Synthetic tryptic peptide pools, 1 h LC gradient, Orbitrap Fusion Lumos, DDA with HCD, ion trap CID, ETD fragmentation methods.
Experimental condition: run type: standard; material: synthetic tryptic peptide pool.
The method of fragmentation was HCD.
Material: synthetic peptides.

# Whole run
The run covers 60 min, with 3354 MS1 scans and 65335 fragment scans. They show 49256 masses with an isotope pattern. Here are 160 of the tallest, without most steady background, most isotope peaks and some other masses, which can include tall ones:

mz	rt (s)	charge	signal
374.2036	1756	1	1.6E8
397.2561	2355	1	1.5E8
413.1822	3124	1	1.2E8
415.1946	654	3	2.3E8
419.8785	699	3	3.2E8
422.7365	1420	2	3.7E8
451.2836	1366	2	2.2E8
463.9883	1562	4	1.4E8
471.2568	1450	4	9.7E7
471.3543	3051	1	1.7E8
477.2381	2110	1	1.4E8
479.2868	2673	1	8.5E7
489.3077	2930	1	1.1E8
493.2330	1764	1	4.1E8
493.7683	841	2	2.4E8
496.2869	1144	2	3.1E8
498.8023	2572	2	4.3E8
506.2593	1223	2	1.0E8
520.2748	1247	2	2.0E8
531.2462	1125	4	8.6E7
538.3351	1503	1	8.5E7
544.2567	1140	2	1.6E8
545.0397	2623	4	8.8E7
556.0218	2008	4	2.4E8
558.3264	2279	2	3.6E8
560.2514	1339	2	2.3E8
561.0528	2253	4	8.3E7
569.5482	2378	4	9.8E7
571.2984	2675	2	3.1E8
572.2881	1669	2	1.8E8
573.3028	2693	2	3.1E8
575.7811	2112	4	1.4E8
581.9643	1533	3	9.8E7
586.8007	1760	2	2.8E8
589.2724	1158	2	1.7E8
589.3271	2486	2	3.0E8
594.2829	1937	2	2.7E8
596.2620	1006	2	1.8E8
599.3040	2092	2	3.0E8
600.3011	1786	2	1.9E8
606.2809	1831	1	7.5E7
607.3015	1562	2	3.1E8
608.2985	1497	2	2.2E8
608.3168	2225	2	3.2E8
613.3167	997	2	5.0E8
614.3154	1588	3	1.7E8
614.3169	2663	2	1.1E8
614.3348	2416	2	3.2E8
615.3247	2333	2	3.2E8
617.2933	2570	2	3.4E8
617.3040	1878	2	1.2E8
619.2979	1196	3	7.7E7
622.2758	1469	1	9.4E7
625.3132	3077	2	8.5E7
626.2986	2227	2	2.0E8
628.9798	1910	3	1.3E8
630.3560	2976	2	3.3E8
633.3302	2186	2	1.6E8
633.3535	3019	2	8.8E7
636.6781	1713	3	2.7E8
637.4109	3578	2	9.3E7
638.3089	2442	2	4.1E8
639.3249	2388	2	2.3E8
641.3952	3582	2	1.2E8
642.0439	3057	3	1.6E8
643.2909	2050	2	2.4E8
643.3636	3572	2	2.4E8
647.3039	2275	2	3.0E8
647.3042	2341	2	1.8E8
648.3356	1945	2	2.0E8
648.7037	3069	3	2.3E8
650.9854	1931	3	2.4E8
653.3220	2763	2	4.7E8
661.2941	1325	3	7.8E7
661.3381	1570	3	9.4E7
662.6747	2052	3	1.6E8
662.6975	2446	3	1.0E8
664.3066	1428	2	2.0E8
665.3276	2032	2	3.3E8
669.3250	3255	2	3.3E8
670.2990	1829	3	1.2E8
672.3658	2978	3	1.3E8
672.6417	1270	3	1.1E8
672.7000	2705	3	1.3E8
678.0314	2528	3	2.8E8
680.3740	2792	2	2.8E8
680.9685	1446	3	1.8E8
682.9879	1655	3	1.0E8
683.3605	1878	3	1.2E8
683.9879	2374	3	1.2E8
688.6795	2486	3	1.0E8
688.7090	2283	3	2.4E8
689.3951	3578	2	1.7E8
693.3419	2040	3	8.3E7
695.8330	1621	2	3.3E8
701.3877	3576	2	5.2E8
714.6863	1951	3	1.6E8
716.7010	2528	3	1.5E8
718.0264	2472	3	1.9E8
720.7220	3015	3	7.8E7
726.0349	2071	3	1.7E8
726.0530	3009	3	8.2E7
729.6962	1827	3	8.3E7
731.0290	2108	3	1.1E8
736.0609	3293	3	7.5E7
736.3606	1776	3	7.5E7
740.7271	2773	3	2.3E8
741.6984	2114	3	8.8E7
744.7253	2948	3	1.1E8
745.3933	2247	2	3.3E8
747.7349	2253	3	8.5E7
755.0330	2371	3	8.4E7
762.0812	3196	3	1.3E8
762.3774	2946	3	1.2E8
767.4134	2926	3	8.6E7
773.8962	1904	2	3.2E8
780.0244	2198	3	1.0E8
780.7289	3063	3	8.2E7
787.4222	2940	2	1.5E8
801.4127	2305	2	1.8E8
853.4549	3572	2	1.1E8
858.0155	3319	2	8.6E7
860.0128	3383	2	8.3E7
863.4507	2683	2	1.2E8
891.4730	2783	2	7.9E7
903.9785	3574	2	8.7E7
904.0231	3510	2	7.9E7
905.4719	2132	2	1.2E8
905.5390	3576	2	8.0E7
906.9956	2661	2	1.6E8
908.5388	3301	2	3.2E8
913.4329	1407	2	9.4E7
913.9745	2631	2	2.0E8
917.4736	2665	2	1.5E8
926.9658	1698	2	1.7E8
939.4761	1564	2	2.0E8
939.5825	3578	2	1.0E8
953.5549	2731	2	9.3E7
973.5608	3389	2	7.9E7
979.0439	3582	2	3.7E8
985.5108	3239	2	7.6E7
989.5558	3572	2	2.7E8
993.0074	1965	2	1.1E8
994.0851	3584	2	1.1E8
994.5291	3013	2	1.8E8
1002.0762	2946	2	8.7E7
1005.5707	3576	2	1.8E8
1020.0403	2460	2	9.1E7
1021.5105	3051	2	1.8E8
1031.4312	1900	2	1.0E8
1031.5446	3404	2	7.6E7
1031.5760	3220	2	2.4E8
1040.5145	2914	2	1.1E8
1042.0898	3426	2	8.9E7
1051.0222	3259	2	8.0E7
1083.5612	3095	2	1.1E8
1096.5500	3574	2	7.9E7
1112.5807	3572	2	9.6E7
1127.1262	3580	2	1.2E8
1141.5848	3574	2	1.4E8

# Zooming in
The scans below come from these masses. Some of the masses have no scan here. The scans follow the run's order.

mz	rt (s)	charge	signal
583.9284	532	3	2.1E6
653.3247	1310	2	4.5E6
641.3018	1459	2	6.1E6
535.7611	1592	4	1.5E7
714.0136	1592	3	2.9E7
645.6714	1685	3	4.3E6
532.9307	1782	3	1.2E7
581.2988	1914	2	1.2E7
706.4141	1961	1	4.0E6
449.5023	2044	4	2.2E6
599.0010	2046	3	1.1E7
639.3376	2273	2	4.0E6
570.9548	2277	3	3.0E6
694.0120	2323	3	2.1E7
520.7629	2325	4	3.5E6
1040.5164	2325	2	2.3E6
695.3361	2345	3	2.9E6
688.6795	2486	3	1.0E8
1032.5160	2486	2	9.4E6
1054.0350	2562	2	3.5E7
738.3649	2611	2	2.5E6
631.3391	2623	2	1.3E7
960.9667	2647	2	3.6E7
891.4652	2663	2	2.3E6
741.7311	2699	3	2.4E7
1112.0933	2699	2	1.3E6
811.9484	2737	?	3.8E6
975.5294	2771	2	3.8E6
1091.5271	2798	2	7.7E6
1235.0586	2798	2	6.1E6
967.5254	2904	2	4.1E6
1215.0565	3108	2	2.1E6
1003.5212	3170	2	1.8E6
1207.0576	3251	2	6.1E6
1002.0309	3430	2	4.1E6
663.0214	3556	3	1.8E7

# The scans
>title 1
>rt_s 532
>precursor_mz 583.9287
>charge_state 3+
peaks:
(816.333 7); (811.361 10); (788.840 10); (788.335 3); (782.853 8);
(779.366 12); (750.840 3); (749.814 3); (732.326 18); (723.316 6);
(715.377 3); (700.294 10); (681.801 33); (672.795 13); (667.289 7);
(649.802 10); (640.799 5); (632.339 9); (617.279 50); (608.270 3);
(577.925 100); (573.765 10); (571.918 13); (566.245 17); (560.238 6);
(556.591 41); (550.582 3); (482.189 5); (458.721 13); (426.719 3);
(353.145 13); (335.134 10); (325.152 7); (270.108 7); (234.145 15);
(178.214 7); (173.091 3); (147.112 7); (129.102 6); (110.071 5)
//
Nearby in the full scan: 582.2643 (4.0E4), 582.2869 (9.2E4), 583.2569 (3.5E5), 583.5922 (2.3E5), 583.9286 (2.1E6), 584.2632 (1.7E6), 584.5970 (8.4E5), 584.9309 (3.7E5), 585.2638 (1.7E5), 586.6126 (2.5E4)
Proposed sequence: QGTTESTEHM[Oxidation]GQNVSK
Probability correct: 99%
Assigned peaks: prec-H2O+++ 577.925 | y11++ 617.279 | y12++ 681.801 | y13++ 732.326 | y2 234.145 | y8++ 458.721 | y12-H2O++ 672.795 | y7 779.366 | y12-CH4SO++ 649.802 | y10++ 573.765 | y15++ 811.361 | y6 632.339 | y14++ 782.853 | b3-NH3 270.108 | y1 147.112 | b8-H2O 816.333 | y13-H2O++ 723.316 | y1-H2O 129.102 | imm H 110.071 | y7-CH4SO 715.377 | b14-H2O++ 749.814 | y14-CH4SO++ 750.840 | y11-H2O++ 608.270 | y8-CH4SO++ 426.719

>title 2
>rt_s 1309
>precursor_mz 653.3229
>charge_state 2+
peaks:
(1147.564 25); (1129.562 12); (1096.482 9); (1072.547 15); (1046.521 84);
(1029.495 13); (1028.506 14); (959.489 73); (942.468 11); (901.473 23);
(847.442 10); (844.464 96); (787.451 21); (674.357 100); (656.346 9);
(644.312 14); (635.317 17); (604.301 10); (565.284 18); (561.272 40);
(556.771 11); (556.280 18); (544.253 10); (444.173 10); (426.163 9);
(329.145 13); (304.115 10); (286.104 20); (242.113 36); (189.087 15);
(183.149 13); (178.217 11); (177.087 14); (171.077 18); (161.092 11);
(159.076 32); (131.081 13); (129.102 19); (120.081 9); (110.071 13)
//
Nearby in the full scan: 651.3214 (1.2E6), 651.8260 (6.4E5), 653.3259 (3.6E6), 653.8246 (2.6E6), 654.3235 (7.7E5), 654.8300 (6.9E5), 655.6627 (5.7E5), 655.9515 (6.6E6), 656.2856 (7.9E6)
Proposed sequence: ASTSDGILRGNGTG
Probability correct: 99%
Assigned peaks: y7 674.357 | y9 844.464 | y11 1046.521 | y10 959.489 | y6 561.272 | b3-H2O 242.113 | b2 159.076 | y12 1147.564 | b9 901.473 | internal-TSD-H2O 286.104 | b12-H2O++ 556.280 | b12++ 565.284 | internal-ST-H2O 171.077 | b11 1072.547 | internal-ST 189.087 | y11-H2O 1028.506 | prec-H2O++ 644.312 | y2 177.087 | a2 131.081 | b4-H2O 329.145 | y11-NH3 1029.495 | b12 1129.562 | y10-NH3 942.468 | b12-NH3++ 556.771 | internal-ST-CO 161.092 | b5-H2O 444.173 | internal-TSD 304.115 | y7-H2O 656.346

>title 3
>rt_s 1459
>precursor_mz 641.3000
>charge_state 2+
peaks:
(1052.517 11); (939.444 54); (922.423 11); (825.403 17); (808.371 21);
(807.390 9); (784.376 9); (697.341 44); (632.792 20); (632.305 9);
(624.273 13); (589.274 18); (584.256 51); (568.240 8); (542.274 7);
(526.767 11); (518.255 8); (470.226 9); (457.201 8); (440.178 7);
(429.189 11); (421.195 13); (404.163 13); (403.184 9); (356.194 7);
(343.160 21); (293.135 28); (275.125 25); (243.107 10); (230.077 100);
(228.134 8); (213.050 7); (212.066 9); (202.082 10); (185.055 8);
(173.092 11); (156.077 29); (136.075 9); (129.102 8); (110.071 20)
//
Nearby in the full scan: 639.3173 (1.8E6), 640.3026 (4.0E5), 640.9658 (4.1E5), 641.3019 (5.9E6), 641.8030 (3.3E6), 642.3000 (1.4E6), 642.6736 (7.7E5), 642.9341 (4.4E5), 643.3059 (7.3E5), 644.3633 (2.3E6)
Proposed sequence: DNLNQLYQHH
Probability correct: 99%
Assigned peaks: b2 230.077 | y7 939.444 | y4 584.256 | y5 697.341 | y1 156.077 | y2 293.135 | y2-H2O 275.125 | b3 343.160 | y6-NH3 808.371 | imm H 110.071 | prec-NH3++ 632.792 | y6 825.403 | y3-NH3 404.163 | y3 421.195 | y8 1052.517 | y7-NH3 922.423 | y8++ 526.767 | internal-YQH 429.189 | a2 202.082 | internal-NQ 243.107 | imm Y 136.075 | b2-H2O 212.066 | y3-H2O 403.184 | y7++ 470.226 | b4 457.201 | b5-NH3 568.240 | y8-NH3++ 518.255 | internal-NL 228.134 | internal-LYQH 542.274 | internal-LNQ 356.194 | b2-NH3 213.050 | b4-NH3 440.178

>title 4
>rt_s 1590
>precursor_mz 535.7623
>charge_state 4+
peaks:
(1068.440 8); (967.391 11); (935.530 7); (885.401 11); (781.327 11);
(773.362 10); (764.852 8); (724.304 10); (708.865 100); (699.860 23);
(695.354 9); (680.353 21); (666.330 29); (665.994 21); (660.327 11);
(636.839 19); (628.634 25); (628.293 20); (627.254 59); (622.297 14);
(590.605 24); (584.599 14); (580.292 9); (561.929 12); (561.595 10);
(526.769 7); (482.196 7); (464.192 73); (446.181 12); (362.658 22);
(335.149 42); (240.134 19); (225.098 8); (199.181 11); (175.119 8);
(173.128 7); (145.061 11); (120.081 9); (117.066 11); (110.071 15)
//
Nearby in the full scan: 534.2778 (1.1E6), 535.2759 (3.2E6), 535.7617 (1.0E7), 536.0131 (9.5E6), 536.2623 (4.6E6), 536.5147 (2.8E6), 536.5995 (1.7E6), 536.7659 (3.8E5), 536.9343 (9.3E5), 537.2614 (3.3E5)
Proposed sequence: GSLISHQLVHTGEGPYEC[Carbamidomethyl]R
Probability correct: 99%
Assigned peaks: b14++ 708.865 | y3 464.192 | y4 627.254 | y2 335.149 | y17+++ 13C 666.330 | y15+++ 590.605 | b14-H2O++ 699.860 | y5++ 362.658 | y17+++ 665.994 | b13++ 680.353 | b3-H2O 240.134 | imm H 110.071 | y3-H2O 446.181 | y14+++ 13C 561.929 | b2 145.061 | y15++ 885.401 | y6 781.327 | y8 967.391 | a2 117.066 | y14+++ 561.595 | y13++ 773.362 | y5 724.304 | internal-SH 225.098 | y1 175.119 | y9 1068.440 | y13-NH3++ 764.852 | b9 935.530

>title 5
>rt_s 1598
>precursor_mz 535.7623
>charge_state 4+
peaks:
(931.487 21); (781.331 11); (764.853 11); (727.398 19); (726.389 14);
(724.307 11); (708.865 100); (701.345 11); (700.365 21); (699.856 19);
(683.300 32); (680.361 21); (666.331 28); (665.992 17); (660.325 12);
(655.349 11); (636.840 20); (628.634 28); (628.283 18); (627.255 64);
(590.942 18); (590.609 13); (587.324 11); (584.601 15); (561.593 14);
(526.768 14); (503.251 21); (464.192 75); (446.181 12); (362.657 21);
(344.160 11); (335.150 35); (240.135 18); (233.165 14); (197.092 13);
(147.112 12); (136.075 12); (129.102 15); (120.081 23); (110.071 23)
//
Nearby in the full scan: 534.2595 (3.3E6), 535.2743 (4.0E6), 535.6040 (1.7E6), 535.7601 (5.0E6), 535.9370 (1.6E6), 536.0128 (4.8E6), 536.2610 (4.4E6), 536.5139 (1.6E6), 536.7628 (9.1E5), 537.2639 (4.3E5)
The same precursor as scan 4 and at about the same time. The peaks in common include scan 4's y3, y4, y5, y5++, y6, y14+++, y15+++ and y17+++.
Proposed sequence: GSLISHQLVHTGEGPYEC[Carbamidomethyl]R
Probability correct: 99%
Assigned peaks: b14++ 708.865 | y3 464.192 | y4 627.255 | y2 335.150 | y17+++ 13C 666.331 | imm H 110.071 | b13++ 680.361 | b14-H2O++ 13C 700.365 | y5++ 362.657 | b14-H2O++ 699.856 | y15+++ 13C 590.942 | b3-H2O 240.135 | y17+++ 665.992 | y14+++ 561.593 | y15+++ 590.609 | imm Y 136.075 | y3-H2O 446.181 | y6 781.331 | y13-NH3++ 764.853 | b11++ 587.324 | y5 724.307

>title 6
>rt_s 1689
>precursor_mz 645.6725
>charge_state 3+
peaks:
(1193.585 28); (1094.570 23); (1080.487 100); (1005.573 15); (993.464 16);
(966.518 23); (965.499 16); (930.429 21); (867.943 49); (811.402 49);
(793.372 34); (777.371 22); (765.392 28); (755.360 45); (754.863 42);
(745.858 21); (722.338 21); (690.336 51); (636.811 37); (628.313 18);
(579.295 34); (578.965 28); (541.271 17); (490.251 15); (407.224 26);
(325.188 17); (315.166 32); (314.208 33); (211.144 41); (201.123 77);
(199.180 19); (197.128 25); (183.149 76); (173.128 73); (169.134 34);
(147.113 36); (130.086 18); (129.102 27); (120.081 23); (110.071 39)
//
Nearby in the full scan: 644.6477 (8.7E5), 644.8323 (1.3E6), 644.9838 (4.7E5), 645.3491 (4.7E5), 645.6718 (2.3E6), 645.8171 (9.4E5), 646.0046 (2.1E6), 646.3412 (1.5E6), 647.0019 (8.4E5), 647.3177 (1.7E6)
Proposed sequence: SLLIEHQALHAGEEPYK
Probability correct: 99%
Assigned peaks: b2 201.123 | a2 173.128 | y12++ 690.336 | y14++ 811.402 | y15++ 867.943 | y13++ 13C 755.360 | y13++ 754.863 | imm H 110.071 | y1 147.113 | y7 793.372 | y15+++ 13C 579.295 | b3 314.208 | y15+++ 578.965 | y1-H2O 129.102 | y3 407.224 | y6 722.338 | y8 930.429 | y13-H2O++ 745.858 | y1-NH3 130.086 | y14+++ 541.271 | b9 1005.573

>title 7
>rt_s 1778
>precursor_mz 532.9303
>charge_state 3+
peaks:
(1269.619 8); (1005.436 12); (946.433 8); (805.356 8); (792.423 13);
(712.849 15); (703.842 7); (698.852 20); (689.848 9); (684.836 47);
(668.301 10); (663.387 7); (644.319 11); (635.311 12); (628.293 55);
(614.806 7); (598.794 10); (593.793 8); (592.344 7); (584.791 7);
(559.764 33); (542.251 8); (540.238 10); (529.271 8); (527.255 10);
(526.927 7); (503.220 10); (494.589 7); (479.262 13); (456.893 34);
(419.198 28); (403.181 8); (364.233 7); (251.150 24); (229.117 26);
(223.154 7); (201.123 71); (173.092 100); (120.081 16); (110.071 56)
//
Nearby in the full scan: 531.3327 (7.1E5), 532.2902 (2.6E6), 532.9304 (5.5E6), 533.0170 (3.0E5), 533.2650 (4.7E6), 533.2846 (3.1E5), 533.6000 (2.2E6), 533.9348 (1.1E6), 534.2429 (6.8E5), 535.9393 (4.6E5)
Proposed sequence: DILHLAEHQETHPG
Probability correct: 99%
Assigned peaks: y2 173.092 | a2 201.123 | imm H 110.071 | y11++ 628.293 | y12++ 684.836 | y12+++ 456.893 | y10++ 559.764 | y11+++ 419.198 | b2 229.117 | internal-LH 251.150 | b12++ 712.849 | b4 479.262 | b7 792.423 | b11-H2O++ 635.311 | y9 1005.436 | b11++ 644.319 | y6 668.301 | y9++ 503.220 | y5 540.238 | prec-NH3+++ 527.255 | y7 805.356 | b10++ 593.793 | b11-H2O 1269.619 | y7++ 403.181 | b9++ 529.271 | internal-LH-CO 223.154 | b5 592.344 | y13+++ 494.589 | b6 663.387 | prec-H2O+++ 526.927 | internal-ILH 364.233 | b10-H2O++ 584.791 | b12-H2O++ 703.842

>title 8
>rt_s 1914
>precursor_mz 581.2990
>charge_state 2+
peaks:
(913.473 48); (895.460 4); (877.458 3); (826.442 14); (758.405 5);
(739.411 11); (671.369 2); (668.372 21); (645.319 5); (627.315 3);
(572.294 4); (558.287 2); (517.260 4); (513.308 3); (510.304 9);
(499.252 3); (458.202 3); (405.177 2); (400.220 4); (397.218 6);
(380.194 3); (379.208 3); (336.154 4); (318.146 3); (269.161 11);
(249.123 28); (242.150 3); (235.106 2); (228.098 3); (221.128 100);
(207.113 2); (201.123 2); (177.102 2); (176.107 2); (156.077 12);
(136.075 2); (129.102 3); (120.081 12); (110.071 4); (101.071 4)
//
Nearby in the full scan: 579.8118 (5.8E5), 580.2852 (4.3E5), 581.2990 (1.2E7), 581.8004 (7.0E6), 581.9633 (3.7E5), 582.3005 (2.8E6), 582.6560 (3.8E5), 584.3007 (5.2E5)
Proposed sequence: TFSSASALQIH
Probability correct: 99%
Assigned peaks: a2 221.128 | y9 913.473 | b2 249.123 | y6 668.372 | y8 826.442 | y1 156.077 | imm F 120.081 | y2 269.161 | y7 739.411 | y4 510.304 | y3 397.218 | y9-H2O 895.460 | imm H 110.071 | internal-SALQ 400.220 | b3 336.154 | imm Q 101.071 | prec-H2O++ 572.294 | b3-H2O 318.146 | y3-NH3 380.194 | y3-H2O 379.208 | internal-LQ 242.150 | internal-FS 235.106 | b4-H2O 405.177 | internal-FS-CO 207.113

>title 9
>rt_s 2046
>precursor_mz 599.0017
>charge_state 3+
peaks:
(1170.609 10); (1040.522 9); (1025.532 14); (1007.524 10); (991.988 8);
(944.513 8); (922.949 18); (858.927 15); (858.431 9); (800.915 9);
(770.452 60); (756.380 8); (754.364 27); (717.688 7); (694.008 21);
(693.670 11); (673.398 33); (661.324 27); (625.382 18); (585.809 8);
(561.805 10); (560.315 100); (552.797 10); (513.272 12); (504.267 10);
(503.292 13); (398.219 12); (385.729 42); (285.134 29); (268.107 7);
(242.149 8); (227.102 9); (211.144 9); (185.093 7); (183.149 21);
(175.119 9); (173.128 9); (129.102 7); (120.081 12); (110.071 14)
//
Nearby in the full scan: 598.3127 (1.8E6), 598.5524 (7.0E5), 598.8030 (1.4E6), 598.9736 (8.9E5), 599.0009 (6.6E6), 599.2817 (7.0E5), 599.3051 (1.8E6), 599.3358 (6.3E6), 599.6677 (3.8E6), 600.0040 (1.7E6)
Proposed sequence: FHLKVPESSPIGSAIGR
Probability correct: 99%
Assigned peaks: y6 560.315 | y8 770.452 | y8++ 385.729 | y7 673.398 | b2 285.134 | internal-PI-CO 183.149 | b5 625.382 | imm H 110.071 | b9 1025.532 | y5 503.292 | b3 398.219 | imm F 120.081 | b9++ 513.272 | b10-H2O++ 552.797 | y12 1170.609 | b9-H2O 1007.524 | b9-H2O++ 504.267 | b10++ 561.805 | internal-PE 227.102 | internal-PI 211.144 | y1 175.119 | y12++ 585.809 | y10 944.513 | internal-AIG 242.149 | internal-SP 185.093

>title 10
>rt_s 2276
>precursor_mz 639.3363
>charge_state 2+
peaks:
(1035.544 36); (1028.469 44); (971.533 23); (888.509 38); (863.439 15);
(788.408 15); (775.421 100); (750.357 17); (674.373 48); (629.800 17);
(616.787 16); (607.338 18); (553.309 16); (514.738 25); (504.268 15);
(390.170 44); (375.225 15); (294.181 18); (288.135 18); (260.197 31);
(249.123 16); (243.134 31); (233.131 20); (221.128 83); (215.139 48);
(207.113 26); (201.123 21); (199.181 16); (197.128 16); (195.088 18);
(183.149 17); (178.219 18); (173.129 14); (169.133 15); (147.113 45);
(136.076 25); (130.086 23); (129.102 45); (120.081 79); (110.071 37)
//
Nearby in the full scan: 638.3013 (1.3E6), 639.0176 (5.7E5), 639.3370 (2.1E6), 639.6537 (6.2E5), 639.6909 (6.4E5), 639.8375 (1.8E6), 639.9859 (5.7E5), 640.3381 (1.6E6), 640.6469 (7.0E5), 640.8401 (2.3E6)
Proposed sequence: IEM[Oxidation]ITGLEDLK
Probability correct: 99%
Assigned peaks: y7 775.421 | y6 674.373 | a2 215.139 | y1 147.113 | y1-H2O 129.102 | b3 390.170 | y8 888.509 | y9 1035.544 | b2 243.134 | y2 260.197 | y9-CH4SO 971.533 | y1-NH3 130.086 | prec-CH4SO++ 607.338 | y4 504.268 | y3 375.225

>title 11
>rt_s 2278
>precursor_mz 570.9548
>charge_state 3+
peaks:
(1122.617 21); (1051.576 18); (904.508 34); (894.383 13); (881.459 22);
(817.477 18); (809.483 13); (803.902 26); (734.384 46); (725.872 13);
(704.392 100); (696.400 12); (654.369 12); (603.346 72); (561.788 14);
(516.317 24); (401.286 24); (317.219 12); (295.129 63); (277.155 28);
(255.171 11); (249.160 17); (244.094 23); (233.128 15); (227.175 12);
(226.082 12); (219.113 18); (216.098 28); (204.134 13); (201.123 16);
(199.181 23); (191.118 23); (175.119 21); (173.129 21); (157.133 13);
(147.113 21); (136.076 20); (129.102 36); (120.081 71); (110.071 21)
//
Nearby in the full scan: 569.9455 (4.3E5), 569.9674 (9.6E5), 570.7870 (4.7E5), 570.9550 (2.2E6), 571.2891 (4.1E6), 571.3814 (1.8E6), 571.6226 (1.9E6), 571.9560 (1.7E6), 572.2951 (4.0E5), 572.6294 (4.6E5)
Proposed sequence: NEC[Carbamidomethyl]GKAFSLTSDLIR
Probability correct: 99%
Assigned peaks: y6 704.392 | y5 603.346 | imm F 120.081 | y13++ 734.384 | y8 904.508 | a2 216.098 | y4 516.317 | y3 401.286 | internal-AF-CO 191.118 | b2 244.094 | internal-LI-CO 199.181 | y10 1122.617 | y1 175.119 | internal-SL-CO 173.129 | y9 1051.576 | internal-AF 219.113 | y7 817.477 | internal-SL 201.123 | y13-NH3++ 725.872 | b8 894.383 | internal-LI 227.175 | y12++ 654.369 | b2-H2O 226.082

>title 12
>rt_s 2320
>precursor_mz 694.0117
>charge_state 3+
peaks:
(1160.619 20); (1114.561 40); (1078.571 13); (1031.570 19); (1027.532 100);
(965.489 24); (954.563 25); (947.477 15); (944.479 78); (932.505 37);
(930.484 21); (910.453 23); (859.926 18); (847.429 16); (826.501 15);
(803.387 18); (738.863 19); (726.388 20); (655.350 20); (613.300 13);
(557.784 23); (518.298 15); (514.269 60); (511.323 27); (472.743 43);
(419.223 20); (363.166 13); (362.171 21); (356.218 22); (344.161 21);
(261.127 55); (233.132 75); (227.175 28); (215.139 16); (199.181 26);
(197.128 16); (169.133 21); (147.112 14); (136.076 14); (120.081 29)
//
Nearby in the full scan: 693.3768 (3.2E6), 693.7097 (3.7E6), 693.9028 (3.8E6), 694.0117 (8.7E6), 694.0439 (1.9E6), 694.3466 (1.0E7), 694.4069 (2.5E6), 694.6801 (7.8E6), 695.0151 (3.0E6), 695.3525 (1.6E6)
Proposed sequence: M[Oxidation]LTLESFQSPGFAHVSGQK
Probability correct: 99%
Assigned peaks: y10 1027.532 | a2 233.132 | y10++ 514.269 | b2 261.127 | y11 1114.561 | imm F 120.081 | y17++ 910.453 | y11++ 557.784 | y9 930.484 | b3 362.171 | b3-H2O 344.161 | y6 655.350 | y4 419.223 | y7 726.388 | y14++ 738.863 | y15++ 803.387 | y16++ 859.926 | b2-CH4SO 197.128 | internal-LT 215.139 | y5 518.298 | y1 147.112 | internal-SFQ 363.166 | y12-NH3++ 613.300

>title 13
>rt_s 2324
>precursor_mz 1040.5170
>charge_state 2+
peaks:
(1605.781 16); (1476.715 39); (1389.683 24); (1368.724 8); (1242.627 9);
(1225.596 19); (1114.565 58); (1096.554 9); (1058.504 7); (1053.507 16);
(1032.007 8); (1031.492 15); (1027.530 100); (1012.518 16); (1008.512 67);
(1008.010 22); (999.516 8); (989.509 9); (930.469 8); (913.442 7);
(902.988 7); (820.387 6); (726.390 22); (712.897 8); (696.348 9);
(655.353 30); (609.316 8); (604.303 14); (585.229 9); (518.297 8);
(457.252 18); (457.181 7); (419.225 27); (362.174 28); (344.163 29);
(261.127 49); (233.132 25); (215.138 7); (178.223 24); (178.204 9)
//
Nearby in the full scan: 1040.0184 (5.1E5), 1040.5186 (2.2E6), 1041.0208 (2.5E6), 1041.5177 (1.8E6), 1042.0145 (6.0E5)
Same neutral mass as scan 12, at another charge and at about the same time. Shared peaks include that scan's b3, y4, y5, y6, y7, y9, y10 and y11.
Proposed sequence: M[Oxidation]LTLESFQSPGFAHVSGQK
Probability correct: 99%
Assigned peaks: y10 1027.530 | prec-CH4SO++ 1008.512 | y11 1114.565 | b2 261.127 | y14 1476.715 | y6 655.353 | b3-H2O 344.163 | b3 362.174 | y4 419.225 | a2 233.132 | y13 1389.683 | y7 726.390 | y12-NH3 1225.596 | b4-H2O 457.252 | b9 1053.507 | y15 1605.781 | prec-H2O++ 1031.492 | b5 604.303 | y12 1242.627 | y11-H2O 1096.554 | y9 930.469 | internal-PGFAHV 609.316 | y5 518.297 | prec-NH3++ 1032.007 | internal-LT 215.138 | y9-NH3 913.442 | b7-H2O 820.387

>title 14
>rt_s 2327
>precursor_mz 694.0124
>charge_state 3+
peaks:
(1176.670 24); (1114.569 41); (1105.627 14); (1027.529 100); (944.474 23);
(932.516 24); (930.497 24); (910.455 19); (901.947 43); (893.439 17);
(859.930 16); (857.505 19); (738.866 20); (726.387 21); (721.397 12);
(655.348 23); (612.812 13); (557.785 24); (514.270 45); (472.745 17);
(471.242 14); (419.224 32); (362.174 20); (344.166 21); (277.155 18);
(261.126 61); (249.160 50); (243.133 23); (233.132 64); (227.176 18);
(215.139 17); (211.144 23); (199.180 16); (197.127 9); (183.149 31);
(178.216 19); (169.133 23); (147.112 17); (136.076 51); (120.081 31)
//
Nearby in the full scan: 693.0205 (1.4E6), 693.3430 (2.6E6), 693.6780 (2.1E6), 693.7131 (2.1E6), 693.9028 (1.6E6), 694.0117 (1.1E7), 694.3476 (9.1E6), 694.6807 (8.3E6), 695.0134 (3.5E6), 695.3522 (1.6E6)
Same precursor as scan 12 and at about the same time. Recurring here: that scan's y7, y10, y10++, y11, y11++, y14++, y16++ and y17++.
Proposed sequence: M[Oxidation]LTLESFQSPGFAHVSGQK
Probability correct: 99%
Assigned peaks: y10 1027.529 | a2 233.132 | b2 261.126 | y10++ 514.270 | y17-NH3++ 901.947 | y11 1114.569 | y4 419.224 | imm F 120.081 | y11++ 557.785 | y6 655.348 | internal-LE 243.133 | y7 726.387 | b3-H2O 344.166 | y14++ 738.866 | b3 362.174 | y17++ 910.455 | internal-LT 215.139 | y1 147.112 | y16++ 859.930 | y12-H2O++ 612.812 | b2-CH4SO 197.127

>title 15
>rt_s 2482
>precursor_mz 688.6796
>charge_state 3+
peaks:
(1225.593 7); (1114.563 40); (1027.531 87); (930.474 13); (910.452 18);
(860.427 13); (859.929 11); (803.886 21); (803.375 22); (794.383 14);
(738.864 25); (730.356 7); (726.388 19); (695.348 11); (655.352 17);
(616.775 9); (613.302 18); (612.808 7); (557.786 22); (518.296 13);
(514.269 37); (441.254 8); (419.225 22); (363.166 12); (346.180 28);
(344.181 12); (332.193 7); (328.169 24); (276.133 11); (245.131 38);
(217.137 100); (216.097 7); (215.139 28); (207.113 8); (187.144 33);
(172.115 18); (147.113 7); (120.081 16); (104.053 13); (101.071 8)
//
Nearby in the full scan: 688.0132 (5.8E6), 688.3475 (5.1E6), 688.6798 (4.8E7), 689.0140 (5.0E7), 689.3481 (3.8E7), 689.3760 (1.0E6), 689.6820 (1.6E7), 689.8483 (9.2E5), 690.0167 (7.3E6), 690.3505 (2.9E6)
Against scan 12, this peptide measures about 16.00 Da lighter. Recurring here: scan 12's y9, y10, y10++, y11, y11++, y14++, y16++ and y17++. Moved by the same mass: that scan's b2 to 245.131, b3 to 346.180.
Proposed sequence: MLTLESFQSPGFAHVSGQK
Probability correct: 99%
Assigned peaks: a2 217.137 | y10 1027.531 | y11 1114.563 | b2 245.131 | y10++ 514.269 | internal-LT-CO 187.144 | internal-LT 215.139 | b3 346.180 | y14++ 738.864 | y11++ 557.786 | y4 419.225 | y7 726.388 | y17++ 910.452 | y12-NH3++ 613.302 | y6 655.352 | imm F 120.081 | y15-H2O++ 794.383 | imm M 104.053 | y9 930.474 | y16++ 13C 860.427 | y5 518.296 | internal-SFQ 363.166 | internal-TLE 344.181 | internal-FQ 276.133 | y13++ 695.348 | y16++ 859.929 | b4-H2O 441.254 | imm Q 101.071 | y1 147.113 | y12-H2O++ 612.808 | y14-NH3++ 730.356 | y3 332.193 | y12-NH3 1225.593 | internal-QS 216.097

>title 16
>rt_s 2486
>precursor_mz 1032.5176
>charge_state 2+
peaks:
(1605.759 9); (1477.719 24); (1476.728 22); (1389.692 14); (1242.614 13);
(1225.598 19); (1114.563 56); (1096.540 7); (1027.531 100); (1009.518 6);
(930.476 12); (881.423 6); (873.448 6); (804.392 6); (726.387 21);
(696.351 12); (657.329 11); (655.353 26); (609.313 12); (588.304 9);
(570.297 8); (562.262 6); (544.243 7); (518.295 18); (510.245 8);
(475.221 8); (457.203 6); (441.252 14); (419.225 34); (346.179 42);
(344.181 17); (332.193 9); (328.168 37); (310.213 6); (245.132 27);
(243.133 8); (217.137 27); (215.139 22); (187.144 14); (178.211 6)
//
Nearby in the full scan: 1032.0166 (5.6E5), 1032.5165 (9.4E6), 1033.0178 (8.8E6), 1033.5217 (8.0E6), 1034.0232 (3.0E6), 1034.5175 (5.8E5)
The same neutral mass as scan 15, in a different charge state and at about the same time. Recurring here: scan 15's y3, y4, y5, y6, y7, y9, y10 and y11.
Proposed sequence: MLTLESFQSPGFAHVSGQK
Probability correct: 99%
Assigned peaks: y10 1027.531 | y11 1114.563 | b3 346.179 | b3-H2O 328.168 | y4 419.225 | b2 245.132 | a2 217.137 | y6 655.353 | y14 13C 1477.719 | internal-LT 215.139 | y14 1476.728 | y7 726.387 | y12-NH3 1225.598 | y5 518.295 | internal-TLE 344.181 | y13 1389.692 | internal-LT-CO 187.144 | b4-H2O 441.252 | y12 1242.614 | y9 930.476 | internal-PGFAHV 609.313 | b6-H2O 657.329 | y15 1605.759 | y3 332.193 | b5 588.304 | internal-PGFAH 510.245 | b5-H2O 570.297 | internal-LE 243.133 | y11-H2O 1096.540 | y8 873.448 | b7-H2O 804.392 | y10-H2O 1009.518

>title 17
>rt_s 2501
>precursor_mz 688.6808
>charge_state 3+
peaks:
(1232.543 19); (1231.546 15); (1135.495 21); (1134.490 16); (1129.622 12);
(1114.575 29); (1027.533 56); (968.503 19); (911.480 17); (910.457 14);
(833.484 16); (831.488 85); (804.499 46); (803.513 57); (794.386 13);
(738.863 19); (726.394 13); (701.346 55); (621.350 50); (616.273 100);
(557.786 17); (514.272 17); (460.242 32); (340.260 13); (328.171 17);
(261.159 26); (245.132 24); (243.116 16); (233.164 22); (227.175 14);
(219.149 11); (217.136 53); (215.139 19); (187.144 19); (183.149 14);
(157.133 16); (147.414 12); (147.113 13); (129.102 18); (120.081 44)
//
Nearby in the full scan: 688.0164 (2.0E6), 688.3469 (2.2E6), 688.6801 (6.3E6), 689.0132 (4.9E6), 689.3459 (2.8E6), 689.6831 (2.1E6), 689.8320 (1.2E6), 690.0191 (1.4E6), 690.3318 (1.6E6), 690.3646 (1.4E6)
The same neutral mass as scan 16, in a different charge state and at about the same time. Recurring here: scan 16's b2, y7, y10 and y11.
Proposed sequence: MLTLESFQSPGFAHVSGQK
Probability correct: 90%
Assigned peaks: y10 1027.533 | a2 217.136 | imm F 120.081 | y11 1114.575 | b2 245.132 | y14++ 738.863 | y1-H2O 129.102 | y11++ 557.786 | y10++ 514.272 | y17++ 910.457 | y15-H2O++ 794.386 | y1 147.113 | y7 726.394

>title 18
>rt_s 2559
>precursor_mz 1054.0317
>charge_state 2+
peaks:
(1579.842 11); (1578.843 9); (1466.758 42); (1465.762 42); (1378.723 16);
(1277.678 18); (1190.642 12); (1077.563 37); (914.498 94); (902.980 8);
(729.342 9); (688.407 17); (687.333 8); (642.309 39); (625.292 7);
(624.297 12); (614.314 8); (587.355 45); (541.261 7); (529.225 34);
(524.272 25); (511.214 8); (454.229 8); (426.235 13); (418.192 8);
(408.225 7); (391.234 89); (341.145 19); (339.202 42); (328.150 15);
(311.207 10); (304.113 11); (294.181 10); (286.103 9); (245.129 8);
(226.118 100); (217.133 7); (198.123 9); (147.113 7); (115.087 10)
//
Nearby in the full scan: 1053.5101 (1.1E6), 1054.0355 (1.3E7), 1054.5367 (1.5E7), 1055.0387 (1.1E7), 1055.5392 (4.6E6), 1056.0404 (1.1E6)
Proposed sequence: TSDPQISTSLYPETPVPFK
Probability correct: 99%
Assigned peaks: internal-PQ 226.118 | y8 914.498 | y3 391.234 | y5 587.355 | y13 13C 1466.758 | y13 1465.762 | internal-PQI 339.202 | b6 642.309 | y9 1077.563 | b5 529.225 | internal-PETPV 524.272 | internal-DPQ 341.145 | y11 1277.678 | y6 688.407 | y12 1378.723 | internal-PET 328.150 | internal-PQIS 426.235 | b6-H2O 624.297 | y10 1190.642 | y14 13C 1579.842 | b3 304.113 | y2 294.181 | internal-PQ-CO 198.123 | b3-H2O 286.103 | y14 1578.843 | b7 729.342 | internal-PF 245.129 | b5-H2O 511.214 | a6 614.314 | internal-DPQI 454.229 | y1 147.113 | b6-H2O 13C 625.292 | internal-PF-CO 217.133

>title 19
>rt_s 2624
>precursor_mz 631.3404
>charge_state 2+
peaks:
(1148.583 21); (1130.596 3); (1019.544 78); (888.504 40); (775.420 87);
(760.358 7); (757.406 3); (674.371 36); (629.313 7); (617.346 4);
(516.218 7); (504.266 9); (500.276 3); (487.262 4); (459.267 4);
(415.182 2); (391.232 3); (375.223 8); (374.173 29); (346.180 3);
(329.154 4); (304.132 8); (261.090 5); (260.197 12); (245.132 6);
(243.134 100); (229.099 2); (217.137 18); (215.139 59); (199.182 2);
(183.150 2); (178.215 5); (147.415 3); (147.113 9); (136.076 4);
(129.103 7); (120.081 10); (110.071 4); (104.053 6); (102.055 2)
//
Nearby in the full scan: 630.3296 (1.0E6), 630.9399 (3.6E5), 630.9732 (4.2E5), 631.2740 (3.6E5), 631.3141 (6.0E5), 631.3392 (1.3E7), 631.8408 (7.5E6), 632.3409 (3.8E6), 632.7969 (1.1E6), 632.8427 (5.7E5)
Relative to scan 10, this peptide measures about 15.99 Da lighter. Shared peaks include scan 10's b2, y1, y2, y3, y4, y6, y7 and y8. Moved by the same mass: scan 10's b3 to 374.173, y9 to 1019.544.
Proposed sequence: IEMITGLEDLK
Probability correct: 99%
Assigned peaks: b2 243.134 | y7 775.420 | y9 1019.544 | a2 215.139 | y8 888.504 | y6 674.371 | b3 374.173 | y10 1148.583 | internal-MI-CO 217.137 | y2 260.197 | y4 504.266 | y1 147.113 | y3 375.223 | y1-H2O 129.103 | internal-MI 245.132 | imm M 104.053 | internal-EM 261.090 | y5 617.346 | a4 459.267 | b4 487.262 | y7-H2O 757.406 | a3 346.180 | imm E 102.055 | internal-GLED 415.182

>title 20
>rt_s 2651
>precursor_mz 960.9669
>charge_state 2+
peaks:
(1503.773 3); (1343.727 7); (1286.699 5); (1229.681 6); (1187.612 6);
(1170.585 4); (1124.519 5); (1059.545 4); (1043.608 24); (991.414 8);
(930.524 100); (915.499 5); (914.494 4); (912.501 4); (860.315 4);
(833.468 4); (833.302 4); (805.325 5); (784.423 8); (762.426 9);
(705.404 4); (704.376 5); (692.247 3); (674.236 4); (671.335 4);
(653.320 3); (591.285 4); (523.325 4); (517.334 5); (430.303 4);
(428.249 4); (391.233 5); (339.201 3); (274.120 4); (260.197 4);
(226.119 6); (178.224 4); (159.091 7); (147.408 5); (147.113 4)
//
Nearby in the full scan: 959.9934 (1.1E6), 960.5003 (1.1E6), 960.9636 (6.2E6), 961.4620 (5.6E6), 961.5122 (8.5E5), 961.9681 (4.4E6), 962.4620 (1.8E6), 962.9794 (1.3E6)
Proposed sequence: WSGSC[Carbamidomethyl]GGWLPAGSTSGLLK
Probability correct: 99%
Assigned peaks: y10 930.524 | y11 1043.608 | y8 762.426 | b9 991.414 | y14 1343.727 | imm W 159.091 | internal-PAG 226.119 | y12 1229.681 | y5 517.334 | y13 1286.699 | b2 274.120 | y2 260.197 | b7-H2O 674.236 | y9 833.468 | y10-H2O 912.501 | y7 705.404 | b8-H2O 860.315 | y4 430.303 | y1 147.113 | y15 1503.773 | b7 692.247 | internal-LPAG 339.201

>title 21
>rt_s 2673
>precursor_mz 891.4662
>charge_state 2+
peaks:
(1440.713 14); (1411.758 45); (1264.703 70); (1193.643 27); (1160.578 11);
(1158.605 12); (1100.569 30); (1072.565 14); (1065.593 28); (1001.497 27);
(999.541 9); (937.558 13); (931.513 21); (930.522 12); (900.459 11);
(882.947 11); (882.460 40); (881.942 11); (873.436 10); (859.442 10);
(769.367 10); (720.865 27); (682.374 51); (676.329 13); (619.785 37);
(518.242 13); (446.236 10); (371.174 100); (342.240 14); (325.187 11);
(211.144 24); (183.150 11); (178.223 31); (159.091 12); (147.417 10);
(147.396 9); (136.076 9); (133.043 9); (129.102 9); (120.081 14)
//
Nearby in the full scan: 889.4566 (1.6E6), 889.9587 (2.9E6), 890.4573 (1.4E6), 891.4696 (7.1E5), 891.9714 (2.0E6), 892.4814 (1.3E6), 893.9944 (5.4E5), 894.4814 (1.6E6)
Proposed sequence: C[Carbamidomethyl]PLFAQQRVPEGGPLL
Probability correct: 90%
Assigned peaks: b3 371.174 | y12 1264.703 | y7 682.374 | y13 1411.758 | prec-H2O++ 882.460 | b9 1100.569 | y10 1065.593 | b8 1001.497 | b13++ 720.865 | y11 1193.643 | internal-PL 211.144 | a9 1072.565 | b13 1440.713 | imm F 120.081 | y3 342.240 | b4 518.242 | y9 937.558 | prec-NH3++ 882.947 | internal-PL-CO 183.150 | internal-GGPL 325.187 | b14++ 769.367 | a1 133.043

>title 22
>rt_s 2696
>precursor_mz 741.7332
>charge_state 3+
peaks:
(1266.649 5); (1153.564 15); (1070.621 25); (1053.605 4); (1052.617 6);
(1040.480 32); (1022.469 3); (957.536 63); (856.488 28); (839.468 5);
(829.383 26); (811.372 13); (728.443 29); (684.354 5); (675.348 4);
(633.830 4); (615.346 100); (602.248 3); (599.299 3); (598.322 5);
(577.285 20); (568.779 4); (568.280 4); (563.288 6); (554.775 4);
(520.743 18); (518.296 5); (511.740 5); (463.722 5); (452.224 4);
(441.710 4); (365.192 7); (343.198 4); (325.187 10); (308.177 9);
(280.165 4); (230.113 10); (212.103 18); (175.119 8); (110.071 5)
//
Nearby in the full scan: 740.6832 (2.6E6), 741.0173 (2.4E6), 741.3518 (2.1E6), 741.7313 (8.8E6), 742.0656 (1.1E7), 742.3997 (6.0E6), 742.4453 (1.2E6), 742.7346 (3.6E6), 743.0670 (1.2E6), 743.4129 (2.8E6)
Proposed sequence: VQHSFETPNILTQLPTIER
Probability correct: 99%
Assigned peaks: y5 615.346 | y8 957.536 | b9 1040.480 | y7 856.488 | b7 829.383 | y9 1070.621 | b10++ 577.285 | internal-PN 212.103 | b9++ 520.743 | b10 1153.564 | b7-H2O 811.372 | internal-TQ 230.113 | internal-PNI 325.187 | y5++ 308.177 | y1 175.119 | b3 365.192 | y9-H2O 1052.617 | y7-NH3 839.468 | y4 518.296 | b8++ 463.722 | b12++ 684.354 | y5-NH3 598.322 | b9-H2O++ 511.740 | b11 1266.649 | imm H 110.071 | b10-H2O++ 13C 568.779 | b10-H2O++ 568.280 | b12-H2O++ 675.348 | b11++ 633.830 | y9-H2O 13C 1053.605 | internal-LTQ 343.198 | b4 452.224 | b9-H2O 1022.469 | b5 599.299

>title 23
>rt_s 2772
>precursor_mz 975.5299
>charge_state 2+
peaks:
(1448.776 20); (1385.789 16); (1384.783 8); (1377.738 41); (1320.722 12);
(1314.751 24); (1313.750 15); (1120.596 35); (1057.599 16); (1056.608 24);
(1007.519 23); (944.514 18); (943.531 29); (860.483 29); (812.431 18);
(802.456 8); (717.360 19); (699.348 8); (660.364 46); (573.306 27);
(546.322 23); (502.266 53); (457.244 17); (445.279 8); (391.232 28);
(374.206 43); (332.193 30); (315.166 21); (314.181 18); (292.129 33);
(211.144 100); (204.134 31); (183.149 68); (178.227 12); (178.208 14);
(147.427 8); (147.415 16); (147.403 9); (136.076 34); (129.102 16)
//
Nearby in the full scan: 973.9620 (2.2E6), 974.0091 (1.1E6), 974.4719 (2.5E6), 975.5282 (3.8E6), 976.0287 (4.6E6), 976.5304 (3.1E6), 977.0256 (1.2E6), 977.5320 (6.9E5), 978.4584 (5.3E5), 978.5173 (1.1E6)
Proposed sequence: PLYQAGSILM[Oxidation]TVNTLQGK
Probability correct: 90%
Assigned peaks: b2 211.144 | a2 183.149 | b4 502.266 | y6 660.364 | b3 374.206 | y13 1377.738 | y10 1120.596 | imm Y 136.076 | internal-YQ 292.129 | y2 204.134 | y3 332.193 | b9 943.531 | y8 860.483 | b5 573.306 | y10-CH4SO 1056.608 | y13-CH4SO 13C 1314.751 | y5 546.322 | y9 1007.519 | y3-NH3 315.166 | y14 1448.776 | b7 717.360 | b8-H2O 812.431 | y3-H2O 314.181 | internal-NTLQ 457.244 | y10-CH4SO 13C 1057.599 | y1-H2O 129.102 | y13-CH4SO 1313.750 | y12 1320.722 | y14-CH4SO 1384.783 | b7-H2O 699.348 | y4 445.279

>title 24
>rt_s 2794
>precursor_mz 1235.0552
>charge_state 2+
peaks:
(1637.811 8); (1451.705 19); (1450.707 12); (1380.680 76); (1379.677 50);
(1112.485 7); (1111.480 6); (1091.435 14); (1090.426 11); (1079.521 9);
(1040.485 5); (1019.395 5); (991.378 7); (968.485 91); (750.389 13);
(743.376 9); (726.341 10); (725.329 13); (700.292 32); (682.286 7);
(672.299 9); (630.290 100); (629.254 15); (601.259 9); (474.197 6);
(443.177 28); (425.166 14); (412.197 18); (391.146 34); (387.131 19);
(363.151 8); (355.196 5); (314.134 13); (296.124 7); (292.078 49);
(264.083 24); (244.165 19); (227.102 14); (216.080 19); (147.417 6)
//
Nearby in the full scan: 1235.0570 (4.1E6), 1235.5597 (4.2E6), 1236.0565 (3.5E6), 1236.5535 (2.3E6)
Proposed sequence: C[Carbamidomethyl]MVPESEWAPWQPQLPC[Carbamidomethyl]EPK
Probability correct: 90%
Assigned peaks: y5 630.290 | y8 968.485 | y11 13C 1380.680 | y11 1379.677 | b2 292.078 | b3 391.146 | internal-PESEWA 700.292 | internal-PESE 443.177 | a2 264.083 | y12 13C 1451.705 | y2 244.165 | internal-PC[Carbamidomethyl]E 387.131 | internal-PWQ 412.197 | internal-PESEW 629.254 | internal-PE 227.102 | b9 13C 1091.435 | internal-PWQPQL 750.389 | internal-PES 314.134 | internal-PQLPC[Carbamidomethyl]E 725.329 | y12 1450.707 | b9 1090.426 | y6-NH3 726.341 | y9-NH3 1079.521 | y6 743.376 | a3 363.151 | internal-PES-H2O 296.124 | internal-SEWA 474.197 | b8 1019.395 | y3-H2O 355.196

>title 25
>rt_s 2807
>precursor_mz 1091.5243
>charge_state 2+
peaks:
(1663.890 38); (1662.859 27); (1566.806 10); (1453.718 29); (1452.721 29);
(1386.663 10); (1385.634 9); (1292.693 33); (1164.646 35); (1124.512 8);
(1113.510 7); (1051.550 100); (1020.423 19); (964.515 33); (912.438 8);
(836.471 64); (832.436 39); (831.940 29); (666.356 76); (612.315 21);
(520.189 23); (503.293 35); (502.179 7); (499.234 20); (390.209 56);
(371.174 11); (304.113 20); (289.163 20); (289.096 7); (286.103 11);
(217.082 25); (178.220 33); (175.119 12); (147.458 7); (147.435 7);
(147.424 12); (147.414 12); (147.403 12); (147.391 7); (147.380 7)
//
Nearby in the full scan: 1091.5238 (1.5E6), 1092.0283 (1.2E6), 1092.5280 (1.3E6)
Proposed sequence: DTSDTPLC[Carbamidomethyl]QLSQGIYLTNR
Probability correct: 99%
Assigned peaks: y9 1051.550 | y5 666.356 | y3 390.209 | y14++ 13C 832.436 | y4 503.293 | y10 1164.646 | y8 964.515 | y11 1292.693 | y12 13C 1453.718 | y14++ 831.940 | y12 1452.721 | y14 1662.859 | b2 217.082 | b5 520.189 | internal-PLC[Carbamidomethyl]QL 612.315 | y2 289.163 | internal-PLC[Carbamidomethyl]Q 499.234 | b3 304.113 | y1 175.119 | internal-PLC[Carbamidomethyl] 371.174 | b3-H2O 286.103 | b5-H2O 502.179 | internal-C[Carbamidomethyl]Q 289.096

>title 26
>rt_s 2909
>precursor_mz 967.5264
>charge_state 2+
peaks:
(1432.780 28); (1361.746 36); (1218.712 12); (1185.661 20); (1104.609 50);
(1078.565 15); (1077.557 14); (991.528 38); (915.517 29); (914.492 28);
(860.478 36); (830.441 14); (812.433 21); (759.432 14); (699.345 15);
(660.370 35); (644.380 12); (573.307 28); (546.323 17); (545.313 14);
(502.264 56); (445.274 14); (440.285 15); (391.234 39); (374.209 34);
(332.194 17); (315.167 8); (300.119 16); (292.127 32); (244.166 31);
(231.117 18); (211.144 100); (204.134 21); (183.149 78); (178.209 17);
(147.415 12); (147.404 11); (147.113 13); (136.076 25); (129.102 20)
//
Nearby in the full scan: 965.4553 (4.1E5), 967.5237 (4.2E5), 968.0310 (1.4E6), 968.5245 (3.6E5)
Relative to scan 23, the neutral mass is about 16.01 Da lighter. The peaks in common include that scan's b4, b5, y2, y3, y4, y5, y6 and y8. Shifted by that mass: that scan's y9 to 991.528, y10 to 1104.609, y13 to 1361.746, y14 to 1432.780.
Proposed sequence: PLYQAGSILMTVNTLQGK
Probability correct: 99%
Assigned peaks: b2 211.144 | a2 183.149 | b4 502.264 | y10 1104.609 | y9 991.528 | y13 1361.746 | y8 860.478 | y6 660.370 | b3 374.209 | internal-YQ 292.127 | y14 1432.780 | b5 573.307 | imm Y 136.076 | y2 204.134 | b8-H2O 812.433 | y1-H2O 129.102 | y5 546.323 | y3 332.194 | b7-H2O 699.345 | y4 445.274 | y7 759.432 | a5 545.313 | b8 830.441 | y1 147.113 | y3-NH3 315.167

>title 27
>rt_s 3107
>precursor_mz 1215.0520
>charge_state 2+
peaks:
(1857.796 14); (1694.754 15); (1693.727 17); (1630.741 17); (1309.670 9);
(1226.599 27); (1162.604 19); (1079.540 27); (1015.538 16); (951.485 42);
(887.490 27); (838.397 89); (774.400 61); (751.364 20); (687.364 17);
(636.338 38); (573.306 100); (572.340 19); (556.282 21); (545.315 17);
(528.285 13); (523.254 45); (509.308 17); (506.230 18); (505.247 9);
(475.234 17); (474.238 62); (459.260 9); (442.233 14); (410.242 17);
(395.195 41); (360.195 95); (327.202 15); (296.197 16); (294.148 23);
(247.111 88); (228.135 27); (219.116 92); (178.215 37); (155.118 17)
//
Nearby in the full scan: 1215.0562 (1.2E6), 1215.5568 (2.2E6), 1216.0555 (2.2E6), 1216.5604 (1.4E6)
Proposed sequence: M[Oxidation]VLNVYC[Carbamidomethyl]C[Carbamidomethyl]FFQISDIQTM[Oxidation]K
Probability correct: 99%
Assigned peaks: b5 573.306 | b3 360.195 | a2 219.116 | y7 838.397 | b2 247.111 | b4 474.238 | y7-CH4SO 774.400 | y4 523.254 | y8 951.485 | y3 395.195 | y5 636.338 | y8-CH4SO 887.490 | internal-LN 228.135 | y9 1079.540 | y10 1226.599 | y2 294.148 | b5-NH3 556.282 | y6 751.364 | y10-CH4SO 1162.604 | y5-CH4SO 572.340 | y4-NH3 506.230 | a5 545.315 | b4-CH4SO 410.242 | y13 1693.727 | y6-CH4SO 687.364 | b5-CH4SO 509.308 | b4 13C 475.234 | b3-CH4SO 296.197 | y9-CH4SO 1015.538 | internal-VLN 327.202 | y13 13C 1694.754 | y4-CH4SO 459.260 | y11-CH4SO 1309.670 | y4-H2O 505.247

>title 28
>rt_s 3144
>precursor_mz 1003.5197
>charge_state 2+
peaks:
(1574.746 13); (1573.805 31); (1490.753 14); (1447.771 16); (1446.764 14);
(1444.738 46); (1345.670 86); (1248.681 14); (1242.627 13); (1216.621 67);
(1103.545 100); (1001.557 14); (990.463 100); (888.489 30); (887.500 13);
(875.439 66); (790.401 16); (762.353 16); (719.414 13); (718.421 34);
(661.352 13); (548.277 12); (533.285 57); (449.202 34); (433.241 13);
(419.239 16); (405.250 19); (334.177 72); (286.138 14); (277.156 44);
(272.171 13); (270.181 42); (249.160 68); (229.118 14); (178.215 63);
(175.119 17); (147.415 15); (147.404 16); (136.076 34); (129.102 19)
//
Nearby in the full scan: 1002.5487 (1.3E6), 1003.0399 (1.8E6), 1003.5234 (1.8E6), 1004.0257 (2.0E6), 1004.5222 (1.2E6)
Proposed sequence: IYGVEVEIIDINDNFPR
Probability correct: 99%
Assigned peaks: y8 990.463 | y9 1103.545 | y11 1345.670 | b3 334.177 | a2 249.160 | y10 1216.621 | y7 875.439 | y4 533.285 | y12 1444.738 | b2 277.156 | imm Y 136.076 | internal-YGVE 449.202 | y13 1573.805 | a4 405.250 | y1 175.119 | b7 790.401 | y6 762.353 | y3 419.239 | internal-VE 229.118 | internal-GVE 286.138 | b4 433.241 | b6 661.352 | y2 272.171

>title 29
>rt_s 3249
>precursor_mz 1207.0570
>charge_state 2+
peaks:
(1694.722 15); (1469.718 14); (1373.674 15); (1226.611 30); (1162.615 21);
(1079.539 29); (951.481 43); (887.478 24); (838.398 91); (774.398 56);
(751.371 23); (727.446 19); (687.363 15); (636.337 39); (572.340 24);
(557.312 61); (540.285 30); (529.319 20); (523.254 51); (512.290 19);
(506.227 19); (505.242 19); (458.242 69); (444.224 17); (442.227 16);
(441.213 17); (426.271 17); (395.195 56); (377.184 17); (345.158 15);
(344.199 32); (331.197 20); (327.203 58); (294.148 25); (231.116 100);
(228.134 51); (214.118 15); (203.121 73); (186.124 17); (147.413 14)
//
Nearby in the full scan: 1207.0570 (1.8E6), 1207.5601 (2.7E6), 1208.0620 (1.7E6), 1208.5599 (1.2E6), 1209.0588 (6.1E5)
Relative to scan 27, this peptide measures about 15.99 Da lighter. Shared peaks include that scan's y3, y4, y5, y6, y7, y8, y9 and y10. Shifted by that mass: scan 27's b2 to 231.116, b3 to 344.199, b4 to 458.242, b5 to 557.312.
Proposed sequence: MVLNVYC[Carbamidomethyl]C[Carbamidomethyl]FFQISDIQTM[Oxidation]K
Probability correct: 99%
Assigned peaks: b2 231.116 | y7 838.398 | a2 203.121 | b4 458.242 | b5 557.312 | internal-VLN 327.203 | y7-CH4SO 774.398 | y3 395.195 | internal-LN 228.134 | y4 523.254 | y8 951.481 | y5 636.337 | b3 344.199 | y10 1226.611 | y9 1079.539 | y2 294.148 | y8-CH4SO 887.478 | y5-CH4SO 572.340 | y6 751.371 | y10-CH4SO 1162.615 | y3-CH4SO 331.197 | a5 529.319 | y4-NH3 506.227 | y4-H2O 505.242 | internal-VLNV 426.271 | b4-NH3 441.213 | internal-NV-CO 186.124 | y3-H2O 377.184 | y11 1373.674 | y6-CH4SO 687.363 | internal-NV 214.118 | y12-CH4SO 1469.718

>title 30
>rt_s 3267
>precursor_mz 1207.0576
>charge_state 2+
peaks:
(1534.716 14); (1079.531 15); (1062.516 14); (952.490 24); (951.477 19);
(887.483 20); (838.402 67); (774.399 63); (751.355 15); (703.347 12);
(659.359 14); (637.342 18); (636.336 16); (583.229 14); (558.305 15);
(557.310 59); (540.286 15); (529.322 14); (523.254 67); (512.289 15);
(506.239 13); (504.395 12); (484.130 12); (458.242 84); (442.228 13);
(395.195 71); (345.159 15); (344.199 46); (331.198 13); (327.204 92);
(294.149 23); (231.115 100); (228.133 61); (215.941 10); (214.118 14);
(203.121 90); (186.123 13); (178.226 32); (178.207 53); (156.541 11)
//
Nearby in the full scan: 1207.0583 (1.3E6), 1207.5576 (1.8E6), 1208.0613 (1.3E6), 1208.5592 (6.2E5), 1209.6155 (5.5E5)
Same precursor as scan 29 and at about the same time. Shared peaks include scan 29's y2, y3, y4, y5, y6, y7, y8 and y9.
Proposed sequence: MVLNVYC[Carbamidomethyl]C[Carbamidomethyl]FFQISDIQTM[Oxidation]K
Probability correct: 99%
Assigned peaks: b2 231.115 | internal-VLN 327.204 | a2 203.121 | b4 458.242 | y3 395.195 | y4 523.254 | y7 838.402 | y7-CH4SO 774.399 | internal-LN 228.133 | b5 557.310 | b3 344.199 | y2 294.149 | y8-CH4SO 887.483 | y8 951.477 | y5 636.336 | b5 13C 558.305 | y6 751.355 | y9 1079.531 | y9-NH3 1062.516 | internal-NV 214.118 | internal-C[Carbamidomethyl]FFQ 583.229 | a5 529.322 | internal-NV-CO 186.123 | y3-CH4SO 331.198 | internal-YC[Carbamidomethyl]C[Carbamidomethyl] 484.130 | b6-NH3 703.347

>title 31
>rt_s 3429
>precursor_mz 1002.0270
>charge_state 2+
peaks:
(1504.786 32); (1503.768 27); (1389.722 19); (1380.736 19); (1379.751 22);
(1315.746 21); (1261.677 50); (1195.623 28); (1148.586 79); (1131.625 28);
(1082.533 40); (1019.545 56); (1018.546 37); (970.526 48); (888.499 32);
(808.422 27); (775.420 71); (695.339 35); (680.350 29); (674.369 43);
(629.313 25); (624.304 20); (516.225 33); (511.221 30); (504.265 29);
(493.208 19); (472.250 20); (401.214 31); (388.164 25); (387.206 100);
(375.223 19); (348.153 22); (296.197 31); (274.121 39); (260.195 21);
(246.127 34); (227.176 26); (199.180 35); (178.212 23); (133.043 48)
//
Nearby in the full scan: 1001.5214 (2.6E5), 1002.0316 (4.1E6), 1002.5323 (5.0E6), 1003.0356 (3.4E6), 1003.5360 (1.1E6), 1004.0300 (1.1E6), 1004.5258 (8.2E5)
Proposed sequence: PYSYIALIAM[Oxidation]AIAHAPER
Probability correct: 99%
Assigned peaks: y7-H2O 775.420 | y10 1082.533 | y10-CH4SO 1018.546 | b6 695.339 | y3 401.214 | b4 511.221 | y6 680.350 | y11-CH4SO 1131.625 | y11 1195.623 | b7 808.422 | y13 1379.751 | b3 348.153 | y13-CH4SO 1315.746 | b5 624.304 | y4 472.250 | y13 13C 1380.736 | b4-H2O 493.208

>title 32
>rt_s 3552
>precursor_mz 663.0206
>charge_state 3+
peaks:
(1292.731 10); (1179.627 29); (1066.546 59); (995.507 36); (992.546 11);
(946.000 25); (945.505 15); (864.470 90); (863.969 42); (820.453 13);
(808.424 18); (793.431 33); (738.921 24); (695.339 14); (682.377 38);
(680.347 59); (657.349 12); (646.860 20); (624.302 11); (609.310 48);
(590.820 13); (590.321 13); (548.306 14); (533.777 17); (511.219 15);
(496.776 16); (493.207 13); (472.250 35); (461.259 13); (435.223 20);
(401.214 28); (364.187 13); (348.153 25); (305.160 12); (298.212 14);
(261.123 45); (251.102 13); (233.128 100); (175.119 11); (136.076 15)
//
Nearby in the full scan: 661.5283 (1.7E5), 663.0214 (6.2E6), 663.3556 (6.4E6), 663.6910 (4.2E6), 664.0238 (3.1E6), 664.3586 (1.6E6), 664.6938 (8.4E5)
Compared with scan 31, the neutral mass is about 16.00 Da lighter. Recurring here: scan 31's b3, b4, b5, b6, b7, y3, y4 and y6. Shifted by that mass: that scan's y10 to 1066.546, y11 to 1179.627.
Proposed sequence: PYSYIALIAMAIAHAPER
Probability correct: 99%
Assigned peaks: a2 233.128 | y8 864.470 | y10 1066.546 | y6 680.347 | y5 609.310 | b2 261.123 | y16++ 863.969 | y13++ 682.377 | y9 995.507 | y4 472.250 | y7 793.431 | y11 1179.627 | y3 401.214 | y17++ 13C 946.000 | b3 348.153 | y14++ 738.921 | internal-SYIA 435.223 | y12++ 646.860 | b7 808.424 | y10++ 533.777 | imm Y 136.076 | b4 511.219 | y17++ 945.505 | b6 695.339 | internal-IAL 298.212 | b4-H2O 493.207 | internal-YS 251.102 | y11++ 13C 590.820 | y11++ 590.321 | y15++ 820.453 | internal-SYI 364.187 | y5++ 305.160 | prec-NH3+++ 657.349 | b9 992.546 | b5 624.302 | y1 175.119

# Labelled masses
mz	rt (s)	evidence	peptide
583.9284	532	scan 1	QGTTESTEHM[Oxidation]GQNVSK
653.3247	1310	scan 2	ASTSDGILRGNGTG
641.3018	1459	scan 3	DNLNQLYQHH
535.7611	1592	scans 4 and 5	GSLISHQLVHTGEGPYEC[Carbamidomethyl]R
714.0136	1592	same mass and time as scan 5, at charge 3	GSLISHQLVHTGEGPYEC[Carbamidomethyl]R
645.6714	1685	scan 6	SLLIEHQALHAGEEPYK
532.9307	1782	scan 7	DILHLAEHQETHPG
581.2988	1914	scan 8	TFSSASALQIH
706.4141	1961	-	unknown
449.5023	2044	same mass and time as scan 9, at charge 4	FHLKVPESSPIGSAIGR
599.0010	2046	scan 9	FHLKVPESSPIGSAIGR
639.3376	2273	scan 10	IEM[Oxidation]ITGLEDLK
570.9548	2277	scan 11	NEC[Carbamidomethyl]GKAFSLTSDLIR
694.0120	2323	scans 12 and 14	M[Oxidation]LTLESFQSPGFAHVSGQK
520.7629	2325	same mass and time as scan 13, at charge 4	M[Oxidation]LTLESFQSPGFAHVSGQK
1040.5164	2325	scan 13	M[Oxidation]LTLESFQSPGFAHVSGQK
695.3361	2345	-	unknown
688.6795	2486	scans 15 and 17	MLTLESFQSPGFAHVSGQK
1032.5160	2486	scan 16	MLTLESFQSPGFAHVSGQK
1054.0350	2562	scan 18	TSDPQISTSLYPETPVPFK
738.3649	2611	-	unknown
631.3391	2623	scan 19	IEMITGLEDLK
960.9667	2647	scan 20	WSGSC[Carbamidomethyl]GGWLPAGSTSGLLK
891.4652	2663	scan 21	C[Carbamidomethyl]PLFAQQRVPEGGPLL
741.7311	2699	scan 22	VQHSFETPNILTQLPTIER
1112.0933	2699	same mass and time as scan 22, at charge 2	VQHSFETPNILTQLPTIER
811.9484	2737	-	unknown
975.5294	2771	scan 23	PLYQAGSILM[Oxidation]TVNTLQGK
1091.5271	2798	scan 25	DTSDTPLC[Carbamidomethyl]QLSQGIYLTNR
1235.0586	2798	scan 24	C[Carbamidomethyl]MVPESEWAPWQPQLPC[Carbamidomethyl]EPK
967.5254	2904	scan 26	PLYQAGSILMTVNTLQGK
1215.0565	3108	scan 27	M[Oxidation]VLNVYC[Carbamidomethyl]C[Carbamidomethyl]FFQISDIQTM[Oxidation]K
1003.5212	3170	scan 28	IYGVEVEIIDINDNFPR
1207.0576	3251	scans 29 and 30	MVLNVYC[Carbamidomethyl]C[Carbamidomethyl]FFQISDIQTM[Oxidation]K
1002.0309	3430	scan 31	PYSYIALIAM[Oxidation]AIAHAPER
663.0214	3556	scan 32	PYSYIALIAMAIAHAPER